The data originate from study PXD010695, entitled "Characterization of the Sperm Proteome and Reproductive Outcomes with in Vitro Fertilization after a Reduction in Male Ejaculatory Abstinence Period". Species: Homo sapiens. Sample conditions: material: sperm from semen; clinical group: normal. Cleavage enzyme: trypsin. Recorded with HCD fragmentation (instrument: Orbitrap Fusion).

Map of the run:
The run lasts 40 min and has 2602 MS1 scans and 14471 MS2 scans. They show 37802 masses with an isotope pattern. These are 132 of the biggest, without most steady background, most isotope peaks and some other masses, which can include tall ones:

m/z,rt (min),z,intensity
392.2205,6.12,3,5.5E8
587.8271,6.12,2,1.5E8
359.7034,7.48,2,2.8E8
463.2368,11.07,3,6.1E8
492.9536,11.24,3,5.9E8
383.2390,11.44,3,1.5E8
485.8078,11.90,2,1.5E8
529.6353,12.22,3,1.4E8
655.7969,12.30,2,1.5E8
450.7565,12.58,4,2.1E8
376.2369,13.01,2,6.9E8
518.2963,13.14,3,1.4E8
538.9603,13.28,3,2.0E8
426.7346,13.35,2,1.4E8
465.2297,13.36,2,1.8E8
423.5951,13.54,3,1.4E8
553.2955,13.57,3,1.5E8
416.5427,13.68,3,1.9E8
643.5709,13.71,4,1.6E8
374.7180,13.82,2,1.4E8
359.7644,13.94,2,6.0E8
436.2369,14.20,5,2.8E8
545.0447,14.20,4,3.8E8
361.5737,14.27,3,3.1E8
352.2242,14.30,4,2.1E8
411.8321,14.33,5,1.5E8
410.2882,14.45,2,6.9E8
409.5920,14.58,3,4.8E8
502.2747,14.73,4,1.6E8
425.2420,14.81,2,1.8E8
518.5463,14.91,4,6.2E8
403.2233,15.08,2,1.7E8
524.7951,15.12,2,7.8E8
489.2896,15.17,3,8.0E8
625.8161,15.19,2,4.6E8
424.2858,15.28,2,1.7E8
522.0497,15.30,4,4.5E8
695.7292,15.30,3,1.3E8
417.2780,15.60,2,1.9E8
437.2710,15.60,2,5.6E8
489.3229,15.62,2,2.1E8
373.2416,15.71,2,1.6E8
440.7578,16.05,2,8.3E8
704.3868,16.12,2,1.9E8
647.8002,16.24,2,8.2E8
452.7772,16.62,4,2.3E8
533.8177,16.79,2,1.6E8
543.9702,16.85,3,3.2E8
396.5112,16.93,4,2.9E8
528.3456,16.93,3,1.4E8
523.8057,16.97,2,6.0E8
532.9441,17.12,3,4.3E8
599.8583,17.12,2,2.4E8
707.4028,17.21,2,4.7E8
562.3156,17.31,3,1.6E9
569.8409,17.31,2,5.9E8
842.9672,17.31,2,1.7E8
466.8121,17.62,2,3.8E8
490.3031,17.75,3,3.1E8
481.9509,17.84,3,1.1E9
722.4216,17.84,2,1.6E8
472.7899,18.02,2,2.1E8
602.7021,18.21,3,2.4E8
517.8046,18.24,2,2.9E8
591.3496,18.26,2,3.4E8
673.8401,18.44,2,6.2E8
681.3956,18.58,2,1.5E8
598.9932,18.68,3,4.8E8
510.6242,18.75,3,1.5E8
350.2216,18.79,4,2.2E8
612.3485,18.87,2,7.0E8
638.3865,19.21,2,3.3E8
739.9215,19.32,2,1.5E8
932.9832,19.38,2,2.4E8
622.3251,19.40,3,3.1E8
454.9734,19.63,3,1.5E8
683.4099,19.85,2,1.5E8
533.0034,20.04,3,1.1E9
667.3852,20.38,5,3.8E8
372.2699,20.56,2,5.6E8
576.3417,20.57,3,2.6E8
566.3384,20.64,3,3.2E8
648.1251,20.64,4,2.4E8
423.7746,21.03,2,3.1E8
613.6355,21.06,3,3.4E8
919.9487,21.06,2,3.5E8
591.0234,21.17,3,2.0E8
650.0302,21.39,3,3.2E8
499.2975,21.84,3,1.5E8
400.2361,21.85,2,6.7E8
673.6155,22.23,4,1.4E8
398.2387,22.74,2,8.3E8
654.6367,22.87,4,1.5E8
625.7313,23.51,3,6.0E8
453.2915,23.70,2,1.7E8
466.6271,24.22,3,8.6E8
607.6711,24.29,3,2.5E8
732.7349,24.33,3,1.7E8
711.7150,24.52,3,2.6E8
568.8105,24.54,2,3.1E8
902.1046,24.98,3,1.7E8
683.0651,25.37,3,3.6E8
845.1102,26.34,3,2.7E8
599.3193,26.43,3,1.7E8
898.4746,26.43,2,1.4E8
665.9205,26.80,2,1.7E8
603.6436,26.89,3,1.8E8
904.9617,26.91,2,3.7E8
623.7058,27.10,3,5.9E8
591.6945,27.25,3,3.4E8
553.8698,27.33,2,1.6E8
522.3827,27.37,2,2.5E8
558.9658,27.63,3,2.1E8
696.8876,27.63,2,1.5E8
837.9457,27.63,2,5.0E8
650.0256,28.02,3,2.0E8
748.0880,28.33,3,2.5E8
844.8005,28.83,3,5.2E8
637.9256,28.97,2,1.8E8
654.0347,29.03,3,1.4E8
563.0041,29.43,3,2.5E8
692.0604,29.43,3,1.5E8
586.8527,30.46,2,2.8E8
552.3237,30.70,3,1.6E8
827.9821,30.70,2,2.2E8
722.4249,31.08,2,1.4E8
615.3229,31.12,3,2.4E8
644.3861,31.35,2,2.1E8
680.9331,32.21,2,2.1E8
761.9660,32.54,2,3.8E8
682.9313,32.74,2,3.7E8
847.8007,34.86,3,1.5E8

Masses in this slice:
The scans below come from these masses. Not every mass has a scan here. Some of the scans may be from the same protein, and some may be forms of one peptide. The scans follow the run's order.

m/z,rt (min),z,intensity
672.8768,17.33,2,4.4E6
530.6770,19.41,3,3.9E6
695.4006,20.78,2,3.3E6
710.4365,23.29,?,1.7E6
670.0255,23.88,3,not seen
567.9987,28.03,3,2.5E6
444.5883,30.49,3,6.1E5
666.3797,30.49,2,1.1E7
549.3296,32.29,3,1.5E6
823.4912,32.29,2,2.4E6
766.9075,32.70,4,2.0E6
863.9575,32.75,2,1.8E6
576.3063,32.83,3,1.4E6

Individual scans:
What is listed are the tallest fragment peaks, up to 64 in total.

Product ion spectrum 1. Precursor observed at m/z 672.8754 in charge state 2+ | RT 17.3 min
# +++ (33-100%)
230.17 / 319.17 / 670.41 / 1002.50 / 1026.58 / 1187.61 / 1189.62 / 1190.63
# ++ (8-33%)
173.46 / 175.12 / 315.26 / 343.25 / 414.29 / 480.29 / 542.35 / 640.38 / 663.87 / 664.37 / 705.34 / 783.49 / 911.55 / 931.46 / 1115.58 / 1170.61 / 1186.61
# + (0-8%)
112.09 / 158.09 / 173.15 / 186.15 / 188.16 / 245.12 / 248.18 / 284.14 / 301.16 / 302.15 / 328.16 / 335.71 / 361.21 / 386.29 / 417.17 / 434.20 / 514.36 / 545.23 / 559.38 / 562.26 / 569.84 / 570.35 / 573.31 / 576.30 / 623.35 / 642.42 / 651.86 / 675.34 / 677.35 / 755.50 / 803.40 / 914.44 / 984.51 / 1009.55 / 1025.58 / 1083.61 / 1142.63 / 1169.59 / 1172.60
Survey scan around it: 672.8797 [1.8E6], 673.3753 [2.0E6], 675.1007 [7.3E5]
Fragment assignments: {"Imm-R-NH3": 112.09, "y1-NH3": 158.09, "y1": 175.12, "tag ion": 230.17, "y2-NH3": 245.12, "y3-H2O": 301.16, "y3-NH3": 302.15, "a1": 315.26, "y3": 319.17, "internal AQQ": 328.16, "b1": 343.25, "a2": 386.29, "b2": 414.29, "y4-NH3": 417.17, "y4": 434.20, "a3": 514.36, "b3": 542.35, "y5-NH3": 545.23, "y5": 562.26, "a4": 642.42, "parent-H2O^2": 663.87, "parent-NH3^2": 664.37, "b4": 670.41, "y6": 675.34, "a5": 755.50, "b5": 783.49, "y7": 803.40, "b6": 911.55, "y8-NH3": 914.44, "y8": 931.46, "y9": 1002.50, "b7-NH3": 1009.55, "b7": 1026.58, "b8": 1083.61}
Candidate: [+229.1629]-LAQQIQDGSR
Probability: 99%

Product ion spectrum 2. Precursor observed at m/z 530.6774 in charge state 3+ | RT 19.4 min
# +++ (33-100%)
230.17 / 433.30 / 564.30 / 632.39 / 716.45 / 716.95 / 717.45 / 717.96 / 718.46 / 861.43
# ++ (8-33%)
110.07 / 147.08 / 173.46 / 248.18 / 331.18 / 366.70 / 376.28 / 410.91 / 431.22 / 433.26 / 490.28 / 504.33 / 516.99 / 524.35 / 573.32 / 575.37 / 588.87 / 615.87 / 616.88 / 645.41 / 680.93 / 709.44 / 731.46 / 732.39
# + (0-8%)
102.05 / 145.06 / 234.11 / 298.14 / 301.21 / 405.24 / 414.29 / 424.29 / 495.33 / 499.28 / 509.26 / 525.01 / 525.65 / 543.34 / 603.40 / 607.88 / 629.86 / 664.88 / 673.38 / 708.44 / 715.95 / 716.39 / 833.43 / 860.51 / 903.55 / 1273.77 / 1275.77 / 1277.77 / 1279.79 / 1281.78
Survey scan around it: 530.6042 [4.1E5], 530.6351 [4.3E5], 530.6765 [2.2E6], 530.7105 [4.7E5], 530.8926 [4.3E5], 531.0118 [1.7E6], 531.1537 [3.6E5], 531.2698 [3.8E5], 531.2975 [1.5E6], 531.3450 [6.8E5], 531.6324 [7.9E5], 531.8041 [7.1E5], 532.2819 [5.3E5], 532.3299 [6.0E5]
Fragment assignments: {"Imm-E": 102.05, "tag ion": 230.17, "b1": 301.21, "y1": 376.28, "b2": 414.29, "y3^2": 424.29, "y5^2": 524.35, "parent-NH3^3": 525.01, "b3": 543.34, "y6^2": 588.87, "b7^2": 607.88, "y7^2": 645.41}
Candidate: [+229.1629]-ALESLNK[+229.1629]K[+229.1629]
Probability: 65%
Also possible: something else (35%)
Probable second peptide in the scan: [+229.1629]-GYNPAEVGAAGK[+229.1629] [z=3] - y2 433.30, y3 504.33, b3 564.30, y4 575.37, y5 632.39, y6 731.46, b5 732.39, y7 860.51, b6 861.43

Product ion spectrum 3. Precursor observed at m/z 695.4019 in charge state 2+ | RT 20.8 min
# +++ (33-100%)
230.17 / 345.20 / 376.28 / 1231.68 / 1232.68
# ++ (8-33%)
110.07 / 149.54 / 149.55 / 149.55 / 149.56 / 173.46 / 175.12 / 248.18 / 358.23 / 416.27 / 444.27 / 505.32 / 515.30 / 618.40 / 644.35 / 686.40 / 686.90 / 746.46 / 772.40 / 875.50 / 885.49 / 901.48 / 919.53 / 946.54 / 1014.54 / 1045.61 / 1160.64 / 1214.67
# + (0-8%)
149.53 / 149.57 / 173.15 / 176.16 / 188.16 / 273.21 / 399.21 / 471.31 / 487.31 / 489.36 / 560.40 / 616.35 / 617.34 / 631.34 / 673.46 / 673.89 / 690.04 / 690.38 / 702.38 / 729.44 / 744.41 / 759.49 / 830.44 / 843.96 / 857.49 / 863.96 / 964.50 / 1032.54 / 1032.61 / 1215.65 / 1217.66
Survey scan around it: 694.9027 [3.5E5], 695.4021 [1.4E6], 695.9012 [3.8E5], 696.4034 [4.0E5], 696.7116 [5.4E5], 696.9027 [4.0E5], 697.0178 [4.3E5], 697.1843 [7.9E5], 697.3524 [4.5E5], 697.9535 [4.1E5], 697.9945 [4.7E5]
Fragment assignments: {"tag ion": 230.17, "b1": 345.20, "y1": 376.28, "a2": 416.27, "b2": 444.27, "a3": 487.31, "y2": 505.32, "b3": 515.30, "a4": 616.35, "y3": 618.40, "b4": 644.35, "parent-H2O^2": 686.40, "y4-NH3": 729.44, "a5": 744.41, "y4": 746.46, "b5": 772.40, "y5-H2O": 857.49, "y5": 875.50, "b6": 885.49, "y6": 946.54, "b7": 1014.54, "y7": 1045.61}
Candidate: [+229.1629]-DVAEQLEK[+229.1629]
Probability: 99%
Probable second peptide in the scan: [+229.1629]-QLC[+57.0215]AQALK[+229.1629] [z=2] - b2 471.31, y2 489.36, y3 560.40, b3 631.34, b4 702.38, y5 759.49, b5 830.44, b6 901.48, y6 919.53, y7 1032.61

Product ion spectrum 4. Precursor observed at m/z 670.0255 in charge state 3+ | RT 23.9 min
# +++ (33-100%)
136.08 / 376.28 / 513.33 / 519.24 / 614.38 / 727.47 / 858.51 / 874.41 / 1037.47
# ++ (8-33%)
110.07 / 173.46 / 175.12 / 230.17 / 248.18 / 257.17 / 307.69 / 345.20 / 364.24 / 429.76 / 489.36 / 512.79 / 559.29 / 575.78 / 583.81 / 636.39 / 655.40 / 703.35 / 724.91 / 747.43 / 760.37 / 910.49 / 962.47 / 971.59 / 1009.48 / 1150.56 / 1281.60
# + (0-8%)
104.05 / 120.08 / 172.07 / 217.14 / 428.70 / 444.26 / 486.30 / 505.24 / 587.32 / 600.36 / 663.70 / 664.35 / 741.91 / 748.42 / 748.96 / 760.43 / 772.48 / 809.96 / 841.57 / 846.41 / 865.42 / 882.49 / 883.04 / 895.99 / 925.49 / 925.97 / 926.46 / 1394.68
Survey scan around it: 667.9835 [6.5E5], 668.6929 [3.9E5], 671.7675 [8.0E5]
Fragment assignments: {"Imm-M": 104.05, "Imm-H": 110.07, "Imm-Y": 136.08, "internal GN": 172.07, "tag ion": 230.17, "y2^2": 257.17, "y3^2": 307.69, "b1": 345.20, "y4^2": 364.24, "y1": 376.28, "y5^2": 429.76, "b2": 444.26, "y6^2": 486.30, "y2": 513.33, "b3": 559.29, "y3": 614.38, "parent-NH3^3": 664.35, "b5": 703.35, "y4": 727.47, "b6": 760.37, "a7": 846.41, "y5": 858.51, "b7": 874.41, "y6": 971.59, "a8": 1009.48, "b8": 1037.47, "b9": 1150.56, "b10": 1281.60, "b11": 1394.68}
Candidate: [+229.1629]-DVDGSGNYLMLTHK[+229.1629]
Probability: 99%

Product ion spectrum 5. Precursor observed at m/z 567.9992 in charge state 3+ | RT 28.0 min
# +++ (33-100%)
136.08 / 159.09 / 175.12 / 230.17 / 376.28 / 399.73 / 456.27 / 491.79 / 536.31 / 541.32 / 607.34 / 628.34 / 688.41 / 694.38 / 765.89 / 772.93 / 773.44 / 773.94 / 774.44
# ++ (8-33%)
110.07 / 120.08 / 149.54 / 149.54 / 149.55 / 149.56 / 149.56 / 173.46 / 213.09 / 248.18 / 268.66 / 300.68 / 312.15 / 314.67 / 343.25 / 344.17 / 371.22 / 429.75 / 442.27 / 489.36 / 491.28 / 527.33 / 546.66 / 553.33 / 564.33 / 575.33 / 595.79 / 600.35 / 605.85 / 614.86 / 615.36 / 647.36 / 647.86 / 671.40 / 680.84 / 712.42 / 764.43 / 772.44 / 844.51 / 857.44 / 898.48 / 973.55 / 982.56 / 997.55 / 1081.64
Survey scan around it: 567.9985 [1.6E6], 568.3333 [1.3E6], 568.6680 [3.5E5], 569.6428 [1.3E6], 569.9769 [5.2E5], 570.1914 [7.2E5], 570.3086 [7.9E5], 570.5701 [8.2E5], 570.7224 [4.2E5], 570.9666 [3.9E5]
Fragment assignments: {"Imm-W": 159.09, "y1": 175.12, "tag ion": 230.17, "b1": 343.25, "y2-NH3": 344.17, "b5^2": 429.75, "y3-H2O": 456.27, "b8^2": 564.33, "y4": 575.33, "b9-H2O^2": 605.85, "b9^2": 614.86, "b9^2 isotope": 615.36, "b10^2": 671.40, "y5": 688.41, "b4-NH3": 712.42, "b11^2": 764.43, "y7": 844.51, "b6-NH3": 898.48, "y8": 973.55, "b7-NH3": 997.55}
Candidate: [+229.1629]-ITREEGVLTLWR
Probability: 99%

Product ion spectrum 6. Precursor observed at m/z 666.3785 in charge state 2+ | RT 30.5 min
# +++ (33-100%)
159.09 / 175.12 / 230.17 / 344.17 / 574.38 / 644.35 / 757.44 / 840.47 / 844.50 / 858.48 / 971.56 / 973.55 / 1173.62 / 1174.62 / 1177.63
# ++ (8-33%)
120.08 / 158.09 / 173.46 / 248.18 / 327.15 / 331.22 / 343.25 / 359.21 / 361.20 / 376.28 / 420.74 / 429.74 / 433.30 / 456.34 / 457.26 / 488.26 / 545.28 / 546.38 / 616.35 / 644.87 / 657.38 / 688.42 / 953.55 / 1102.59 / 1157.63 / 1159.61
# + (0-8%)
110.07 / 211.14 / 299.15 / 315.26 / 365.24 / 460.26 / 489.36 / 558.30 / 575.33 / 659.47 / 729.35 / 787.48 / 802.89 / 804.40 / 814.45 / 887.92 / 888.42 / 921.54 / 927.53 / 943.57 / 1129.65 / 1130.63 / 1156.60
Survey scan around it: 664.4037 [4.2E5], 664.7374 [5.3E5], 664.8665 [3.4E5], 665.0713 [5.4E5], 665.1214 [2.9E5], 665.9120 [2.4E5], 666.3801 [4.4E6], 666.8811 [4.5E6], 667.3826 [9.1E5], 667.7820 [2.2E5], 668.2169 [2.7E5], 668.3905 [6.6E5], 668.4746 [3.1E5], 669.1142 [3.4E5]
Compared with scan 5, this peptide measures about 370.23 Da lighter. Recurring here: scan 5's y1, y4, y5, y7 and y8.
Fragment assignments: {"y1-NH3": 158.09, "Imm-W": 159.09, "y1": 175.12, "tag ion": 230.17, "a1": 331.22, "y2-NH3": 344.17, "b1": 359.21, "y2": 361.20, "y3-NH3": 457.26, "a2": 460.26, "b2": 488.26, "b3": 545.28, "y4-NH3": 558.30, "y4": 575.33, "a4": 616.35, "b4": 644.35, "parent-H2O^2": 657.38, "y5": 688.42, "b5": 757.44, "y6": 787.48, "b6-H2O": 840.47, "y7": 844.50, "b6": 858.48, "a7": 943.57, "b7-H2O": 953.55, "b7": 971.56, "y8": 973.55}
Candidate: [+229.1629]-EEGVLTLWR
Probability: 99%

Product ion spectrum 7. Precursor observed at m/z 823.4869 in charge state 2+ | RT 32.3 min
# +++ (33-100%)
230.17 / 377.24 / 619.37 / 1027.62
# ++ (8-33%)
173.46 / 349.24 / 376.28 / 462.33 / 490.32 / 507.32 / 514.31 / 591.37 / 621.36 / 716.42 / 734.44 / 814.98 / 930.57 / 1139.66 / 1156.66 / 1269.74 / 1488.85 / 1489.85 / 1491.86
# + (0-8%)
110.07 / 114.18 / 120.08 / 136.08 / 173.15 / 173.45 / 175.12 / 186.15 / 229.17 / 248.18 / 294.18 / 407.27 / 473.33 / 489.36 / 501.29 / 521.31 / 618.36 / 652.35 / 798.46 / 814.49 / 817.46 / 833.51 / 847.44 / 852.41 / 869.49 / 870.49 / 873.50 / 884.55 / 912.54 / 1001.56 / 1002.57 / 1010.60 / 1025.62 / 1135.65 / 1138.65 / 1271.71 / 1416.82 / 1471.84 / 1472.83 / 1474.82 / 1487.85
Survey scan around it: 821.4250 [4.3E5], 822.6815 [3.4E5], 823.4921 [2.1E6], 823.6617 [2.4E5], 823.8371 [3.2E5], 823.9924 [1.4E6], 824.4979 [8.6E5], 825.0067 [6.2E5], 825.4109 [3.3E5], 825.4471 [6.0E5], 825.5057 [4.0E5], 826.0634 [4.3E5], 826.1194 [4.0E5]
Fragment assignments: {"Imm-F": 120.08, "tag ion": 230.17, "internal PPV": 294.18, "a1": 349.24, "y1": 376.28, "b1": 377.24, "internal PPVL": 407.27, "a2": 462.33, "b2": 490.32, "y2": 507.32, "y7^2": 514.31, "internal PPVLN": 521.31, "a3": 591.37, "b3": 619.37, "y3": 621.36, "internal PPVLNM": 652.35, "b4": 716.42, "y4": 734.44, "parent-H2O^2": 814.49, "parent-NH3^2": 814.98, "y5": 833.51, "a6": 884.55, "b6": 912.54, "y6": 930.57, "y7-NH3": 1010.60, "b7": 1025.62, "y7": 1027.62, "y8-H2O": 1138.65, "b8": 1139.66, "y8": 1156.66, "y9": 1269.74}
Candidate: [+229.1629]-FIEPPVLNMK[+229.1629]
Probability: 99%

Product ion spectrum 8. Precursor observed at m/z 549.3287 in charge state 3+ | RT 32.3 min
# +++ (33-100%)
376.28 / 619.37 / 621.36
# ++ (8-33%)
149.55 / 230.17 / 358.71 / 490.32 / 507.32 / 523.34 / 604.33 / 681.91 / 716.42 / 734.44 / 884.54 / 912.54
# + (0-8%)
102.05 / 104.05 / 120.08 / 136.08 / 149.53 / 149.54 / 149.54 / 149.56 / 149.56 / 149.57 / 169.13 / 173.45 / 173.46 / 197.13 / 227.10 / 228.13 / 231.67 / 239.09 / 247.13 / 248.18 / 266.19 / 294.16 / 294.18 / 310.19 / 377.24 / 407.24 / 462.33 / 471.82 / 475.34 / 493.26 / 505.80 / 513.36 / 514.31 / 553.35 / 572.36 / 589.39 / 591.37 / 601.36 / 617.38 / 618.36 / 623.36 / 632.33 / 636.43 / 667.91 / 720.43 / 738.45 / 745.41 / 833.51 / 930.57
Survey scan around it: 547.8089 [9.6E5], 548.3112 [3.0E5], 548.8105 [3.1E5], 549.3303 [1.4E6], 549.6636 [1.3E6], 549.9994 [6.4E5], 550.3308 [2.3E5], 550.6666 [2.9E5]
The same neutral mass as scan 7, in a different charge state and at about the same time. The peaks in common include that scan's b6, y1, y2, y3, y4, y5, y6 and y7^2.
Fragment assignments: {"Imm-E": 102.05, "Imm-M": 104.05, "Imm-F": 120.08, "internal PV-CO": 169.13, "internal PV": 197.13, "internal EP": 227.10, "internal LN": 228.13, "tag ion": 230.17, "internal PPV": 294.18, "y1": 376.28, "b1": 377.24, "a2": 462.33, "b2": 490.32, "y7-NH3^2": 505.80, "y2": 507.32, "y7^2": 514.31, "a3": 591.37, "b3-H2O": 601.36, "y3-NH3": 604.33, "b3": 619.37, "y3": 621.36, "b4": 716.42, "y4": 734.44, "y5": 833.51, "a6": 884.54, "b6": 912.54, "y6": 930.57}
Candidate: [+229.1629]-FIEPPVLNMK[+229.1629]
Probability: 99%

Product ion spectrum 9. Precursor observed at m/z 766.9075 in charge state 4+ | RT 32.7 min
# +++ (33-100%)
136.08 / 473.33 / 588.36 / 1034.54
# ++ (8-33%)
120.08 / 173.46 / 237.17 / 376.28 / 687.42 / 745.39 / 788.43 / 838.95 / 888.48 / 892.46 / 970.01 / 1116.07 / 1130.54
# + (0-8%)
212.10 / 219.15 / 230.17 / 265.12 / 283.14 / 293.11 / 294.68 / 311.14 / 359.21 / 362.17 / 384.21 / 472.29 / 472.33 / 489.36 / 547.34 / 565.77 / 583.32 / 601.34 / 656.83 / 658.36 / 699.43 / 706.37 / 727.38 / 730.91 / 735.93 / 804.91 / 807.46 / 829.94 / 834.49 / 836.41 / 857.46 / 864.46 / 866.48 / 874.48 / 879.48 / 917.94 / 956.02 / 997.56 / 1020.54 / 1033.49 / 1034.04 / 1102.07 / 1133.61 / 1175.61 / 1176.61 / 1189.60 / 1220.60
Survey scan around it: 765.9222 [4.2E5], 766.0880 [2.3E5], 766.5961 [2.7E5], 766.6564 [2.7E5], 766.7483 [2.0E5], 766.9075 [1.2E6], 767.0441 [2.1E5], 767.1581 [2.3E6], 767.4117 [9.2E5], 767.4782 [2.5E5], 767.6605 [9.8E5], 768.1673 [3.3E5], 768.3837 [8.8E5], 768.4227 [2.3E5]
Fragment assignments: {"Imm-F": 120.08, "Imm-Y": 136.08, "internal PN": 212.10, "tag ion": 230.17, "y2^2": 237.17, "internal YE-CO": 265.12, "internal YF-CO": 283.14, "internal YE": 293.11, "y3^2": 294.68, "internal YF": 311.14, "b1": 359.21, "internal FVD": 362.17, "y1": 376.28, "b2": 472.29, "y2": 473.33, "y3": 588.36, "b3": 601.34, "b4": 658.36, "y4": 687.42, "b5-H2O": 727.38, "b9^2": 730.91, "b5": 745.39, "b10^2": 788.43, "b11-H2O^2": 829.94, "y5": 834.49, "b11^2": 838.95, "a6": 864.46, "b12-H2O^2": 879.48, "b12^2": 888.48, "b6": 892.46, "b13^2": 970.01, "y6": 997.56, "b14^2": 1034.54, "b15^2": 1116.07, "b16^2": 1189.60}
Candidate: [+229.1629]-EIEGSFPNK[+229.1629]DTVYEYFVDPK[+229.1629]
Probability: 99%

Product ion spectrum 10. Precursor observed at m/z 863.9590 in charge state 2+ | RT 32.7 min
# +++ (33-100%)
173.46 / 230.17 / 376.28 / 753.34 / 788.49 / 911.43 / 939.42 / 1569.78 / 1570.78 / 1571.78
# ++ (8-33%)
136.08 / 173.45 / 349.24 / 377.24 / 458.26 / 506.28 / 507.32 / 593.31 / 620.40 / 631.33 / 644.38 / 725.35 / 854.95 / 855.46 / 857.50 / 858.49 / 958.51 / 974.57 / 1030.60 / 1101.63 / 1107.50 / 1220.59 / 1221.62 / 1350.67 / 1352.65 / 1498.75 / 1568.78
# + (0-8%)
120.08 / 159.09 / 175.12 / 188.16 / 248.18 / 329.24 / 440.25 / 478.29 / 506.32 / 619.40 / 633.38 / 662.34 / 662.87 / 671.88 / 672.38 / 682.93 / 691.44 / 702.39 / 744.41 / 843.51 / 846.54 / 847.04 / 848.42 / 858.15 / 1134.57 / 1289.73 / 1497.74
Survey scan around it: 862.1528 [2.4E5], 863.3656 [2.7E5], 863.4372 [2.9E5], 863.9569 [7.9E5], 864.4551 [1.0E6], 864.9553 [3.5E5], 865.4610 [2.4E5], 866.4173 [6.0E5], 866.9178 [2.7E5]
Fragment assignments: {"Imm-F": 120.08, "Imm-W": 159.09, "tag ion": 230.17, "a1": 349.24, "y1": 376.28, "b1": 377.24, "a2": 478.29, "b2": 506.28, "y2": 507.32, "b3": 593.31, "y3": 620.40, "y4": 691.44, "a4": 725.35, "b4": 753.34, "y5": 788.49, "parent-H2O^2": 854.95, "parent-H2O^2 isotope": 855.46, "a5": 911.43, "b5": 939.42, "y6": 974.57, "b7": 1107.50, "b8": 1220.59, "y8": 1221.62, "y9": 1350.67}
Candidate: [+229.1629]-FESC[+57.0215]WPALMK[+229.1629]
Probability: 99%

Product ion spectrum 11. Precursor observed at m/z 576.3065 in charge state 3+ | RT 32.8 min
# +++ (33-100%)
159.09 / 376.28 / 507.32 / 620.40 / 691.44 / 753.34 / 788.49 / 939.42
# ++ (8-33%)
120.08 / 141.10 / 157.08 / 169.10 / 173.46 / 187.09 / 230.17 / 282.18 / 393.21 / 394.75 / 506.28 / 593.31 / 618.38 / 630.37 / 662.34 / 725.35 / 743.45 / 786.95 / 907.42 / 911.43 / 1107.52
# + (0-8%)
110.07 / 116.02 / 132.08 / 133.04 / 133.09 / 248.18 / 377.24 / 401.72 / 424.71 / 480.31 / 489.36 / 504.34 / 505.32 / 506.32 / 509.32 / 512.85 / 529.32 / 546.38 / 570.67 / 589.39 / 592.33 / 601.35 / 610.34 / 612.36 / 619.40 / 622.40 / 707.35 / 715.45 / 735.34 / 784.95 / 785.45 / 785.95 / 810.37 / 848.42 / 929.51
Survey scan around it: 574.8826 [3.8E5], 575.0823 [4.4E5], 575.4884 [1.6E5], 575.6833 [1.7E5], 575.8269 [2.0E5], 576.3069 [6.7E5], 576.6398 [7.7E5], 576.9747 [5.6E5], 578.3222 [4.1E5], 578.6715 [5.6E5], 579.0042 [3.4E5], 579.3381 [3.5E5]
Same neutral mass as scan 10, at another charge and at about the same time. The peaks in common include that scan's b4, b5, b7, y1, y2, y3, y4 and y5.
Fragment assignments: {"Imm-F": 120.08, "Imm-C(cam)": 133.04, "internal PA-CO": 141.10, "Imm-W": 159.09, "internal PA": 169.10, "tag ion": 230.17, "internal PAL": 282.18, "y1": 376.28, "b1": 377.24, "y5^2": 394.75, "b2": 506.28, "y2": 507.32, "b3": 593.31, "y3": 620.40, "y4": 691.44, "a4": 725.35, "b4-H2O": 735.34, "b4": 753.34, "y5": 788.49, "a5": 911.43, "b5": 939.42, "b7": 1107.52}
Candidate: [+229.1629]-FESC[+57.0215]WPALMK[+229.1629]
Probability: 99%

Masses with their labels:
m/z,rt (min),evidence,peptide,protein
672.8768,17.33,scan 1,[+229.1629]-LAQQIQDGSR,DNAH2
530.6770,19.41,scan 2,[+229.1629]-ALESLNK[+229.1629]K[+229.1629] (uncertain),"DNAH2, if the peptide is right"
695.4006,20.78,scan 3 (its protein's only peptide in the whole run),[+229.1629]-DVAEQLEK[+229.1629],DPM1 (rests on one peptide)
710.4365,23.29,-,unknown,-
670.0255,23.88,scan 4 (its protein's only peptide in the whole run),[+229.1629]-DVDGSGNYLMLTHK[+229.1629],DHX32 (rests on one peptide)
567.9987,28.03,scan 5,[+229.1629]-ITREEGVLTLWR,SLC25A11
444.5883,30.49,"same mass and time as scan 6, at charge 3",[+229.1629]-EEGVLTLWR,SLC25A11
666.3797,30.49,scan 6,[+229.1629]-EEGVLTLWR,SLC25A11
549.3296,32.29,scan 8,[+229.1629]-FIEPPVLNMK[+229.1629],DNAH2
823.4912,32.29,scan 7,[+229.1629]-FIEPPVLNMK[+229.1629],DNAH2
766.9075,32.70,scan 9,[+229.1629]-EIEGSFPNK[+229.1629]DTVYEYFVDPK[+229.1629],DNAH2
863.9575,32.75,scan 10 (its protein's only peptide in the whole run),[+229.1629]-FESC[+57.0215]WPALMK[+229.1629],IFT22 (rests on one peptide)
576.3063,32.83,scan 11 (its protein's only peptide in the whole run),[+229.1629]-FESC[+57.0215]WPALMK[+229.1629],IFT22 (rests on one peptide)

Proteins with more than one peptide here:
- Scans 1, 7, 8 and 9: 3 peptides of Dynein axonemal heavy chain 2 (DNAH2, Q9P225). These scans cover residues 321-330, 2343-2362 and 3816-3825 of its 4427 residues. Scan 2 may belong here too.
- Scans 5 and 6: 2 peptides of Mitochondrial 2-oxoglutarate/malate carrier protein (SLC25A11, Q02978). These scans cover residues 171-182 of its 314 residues.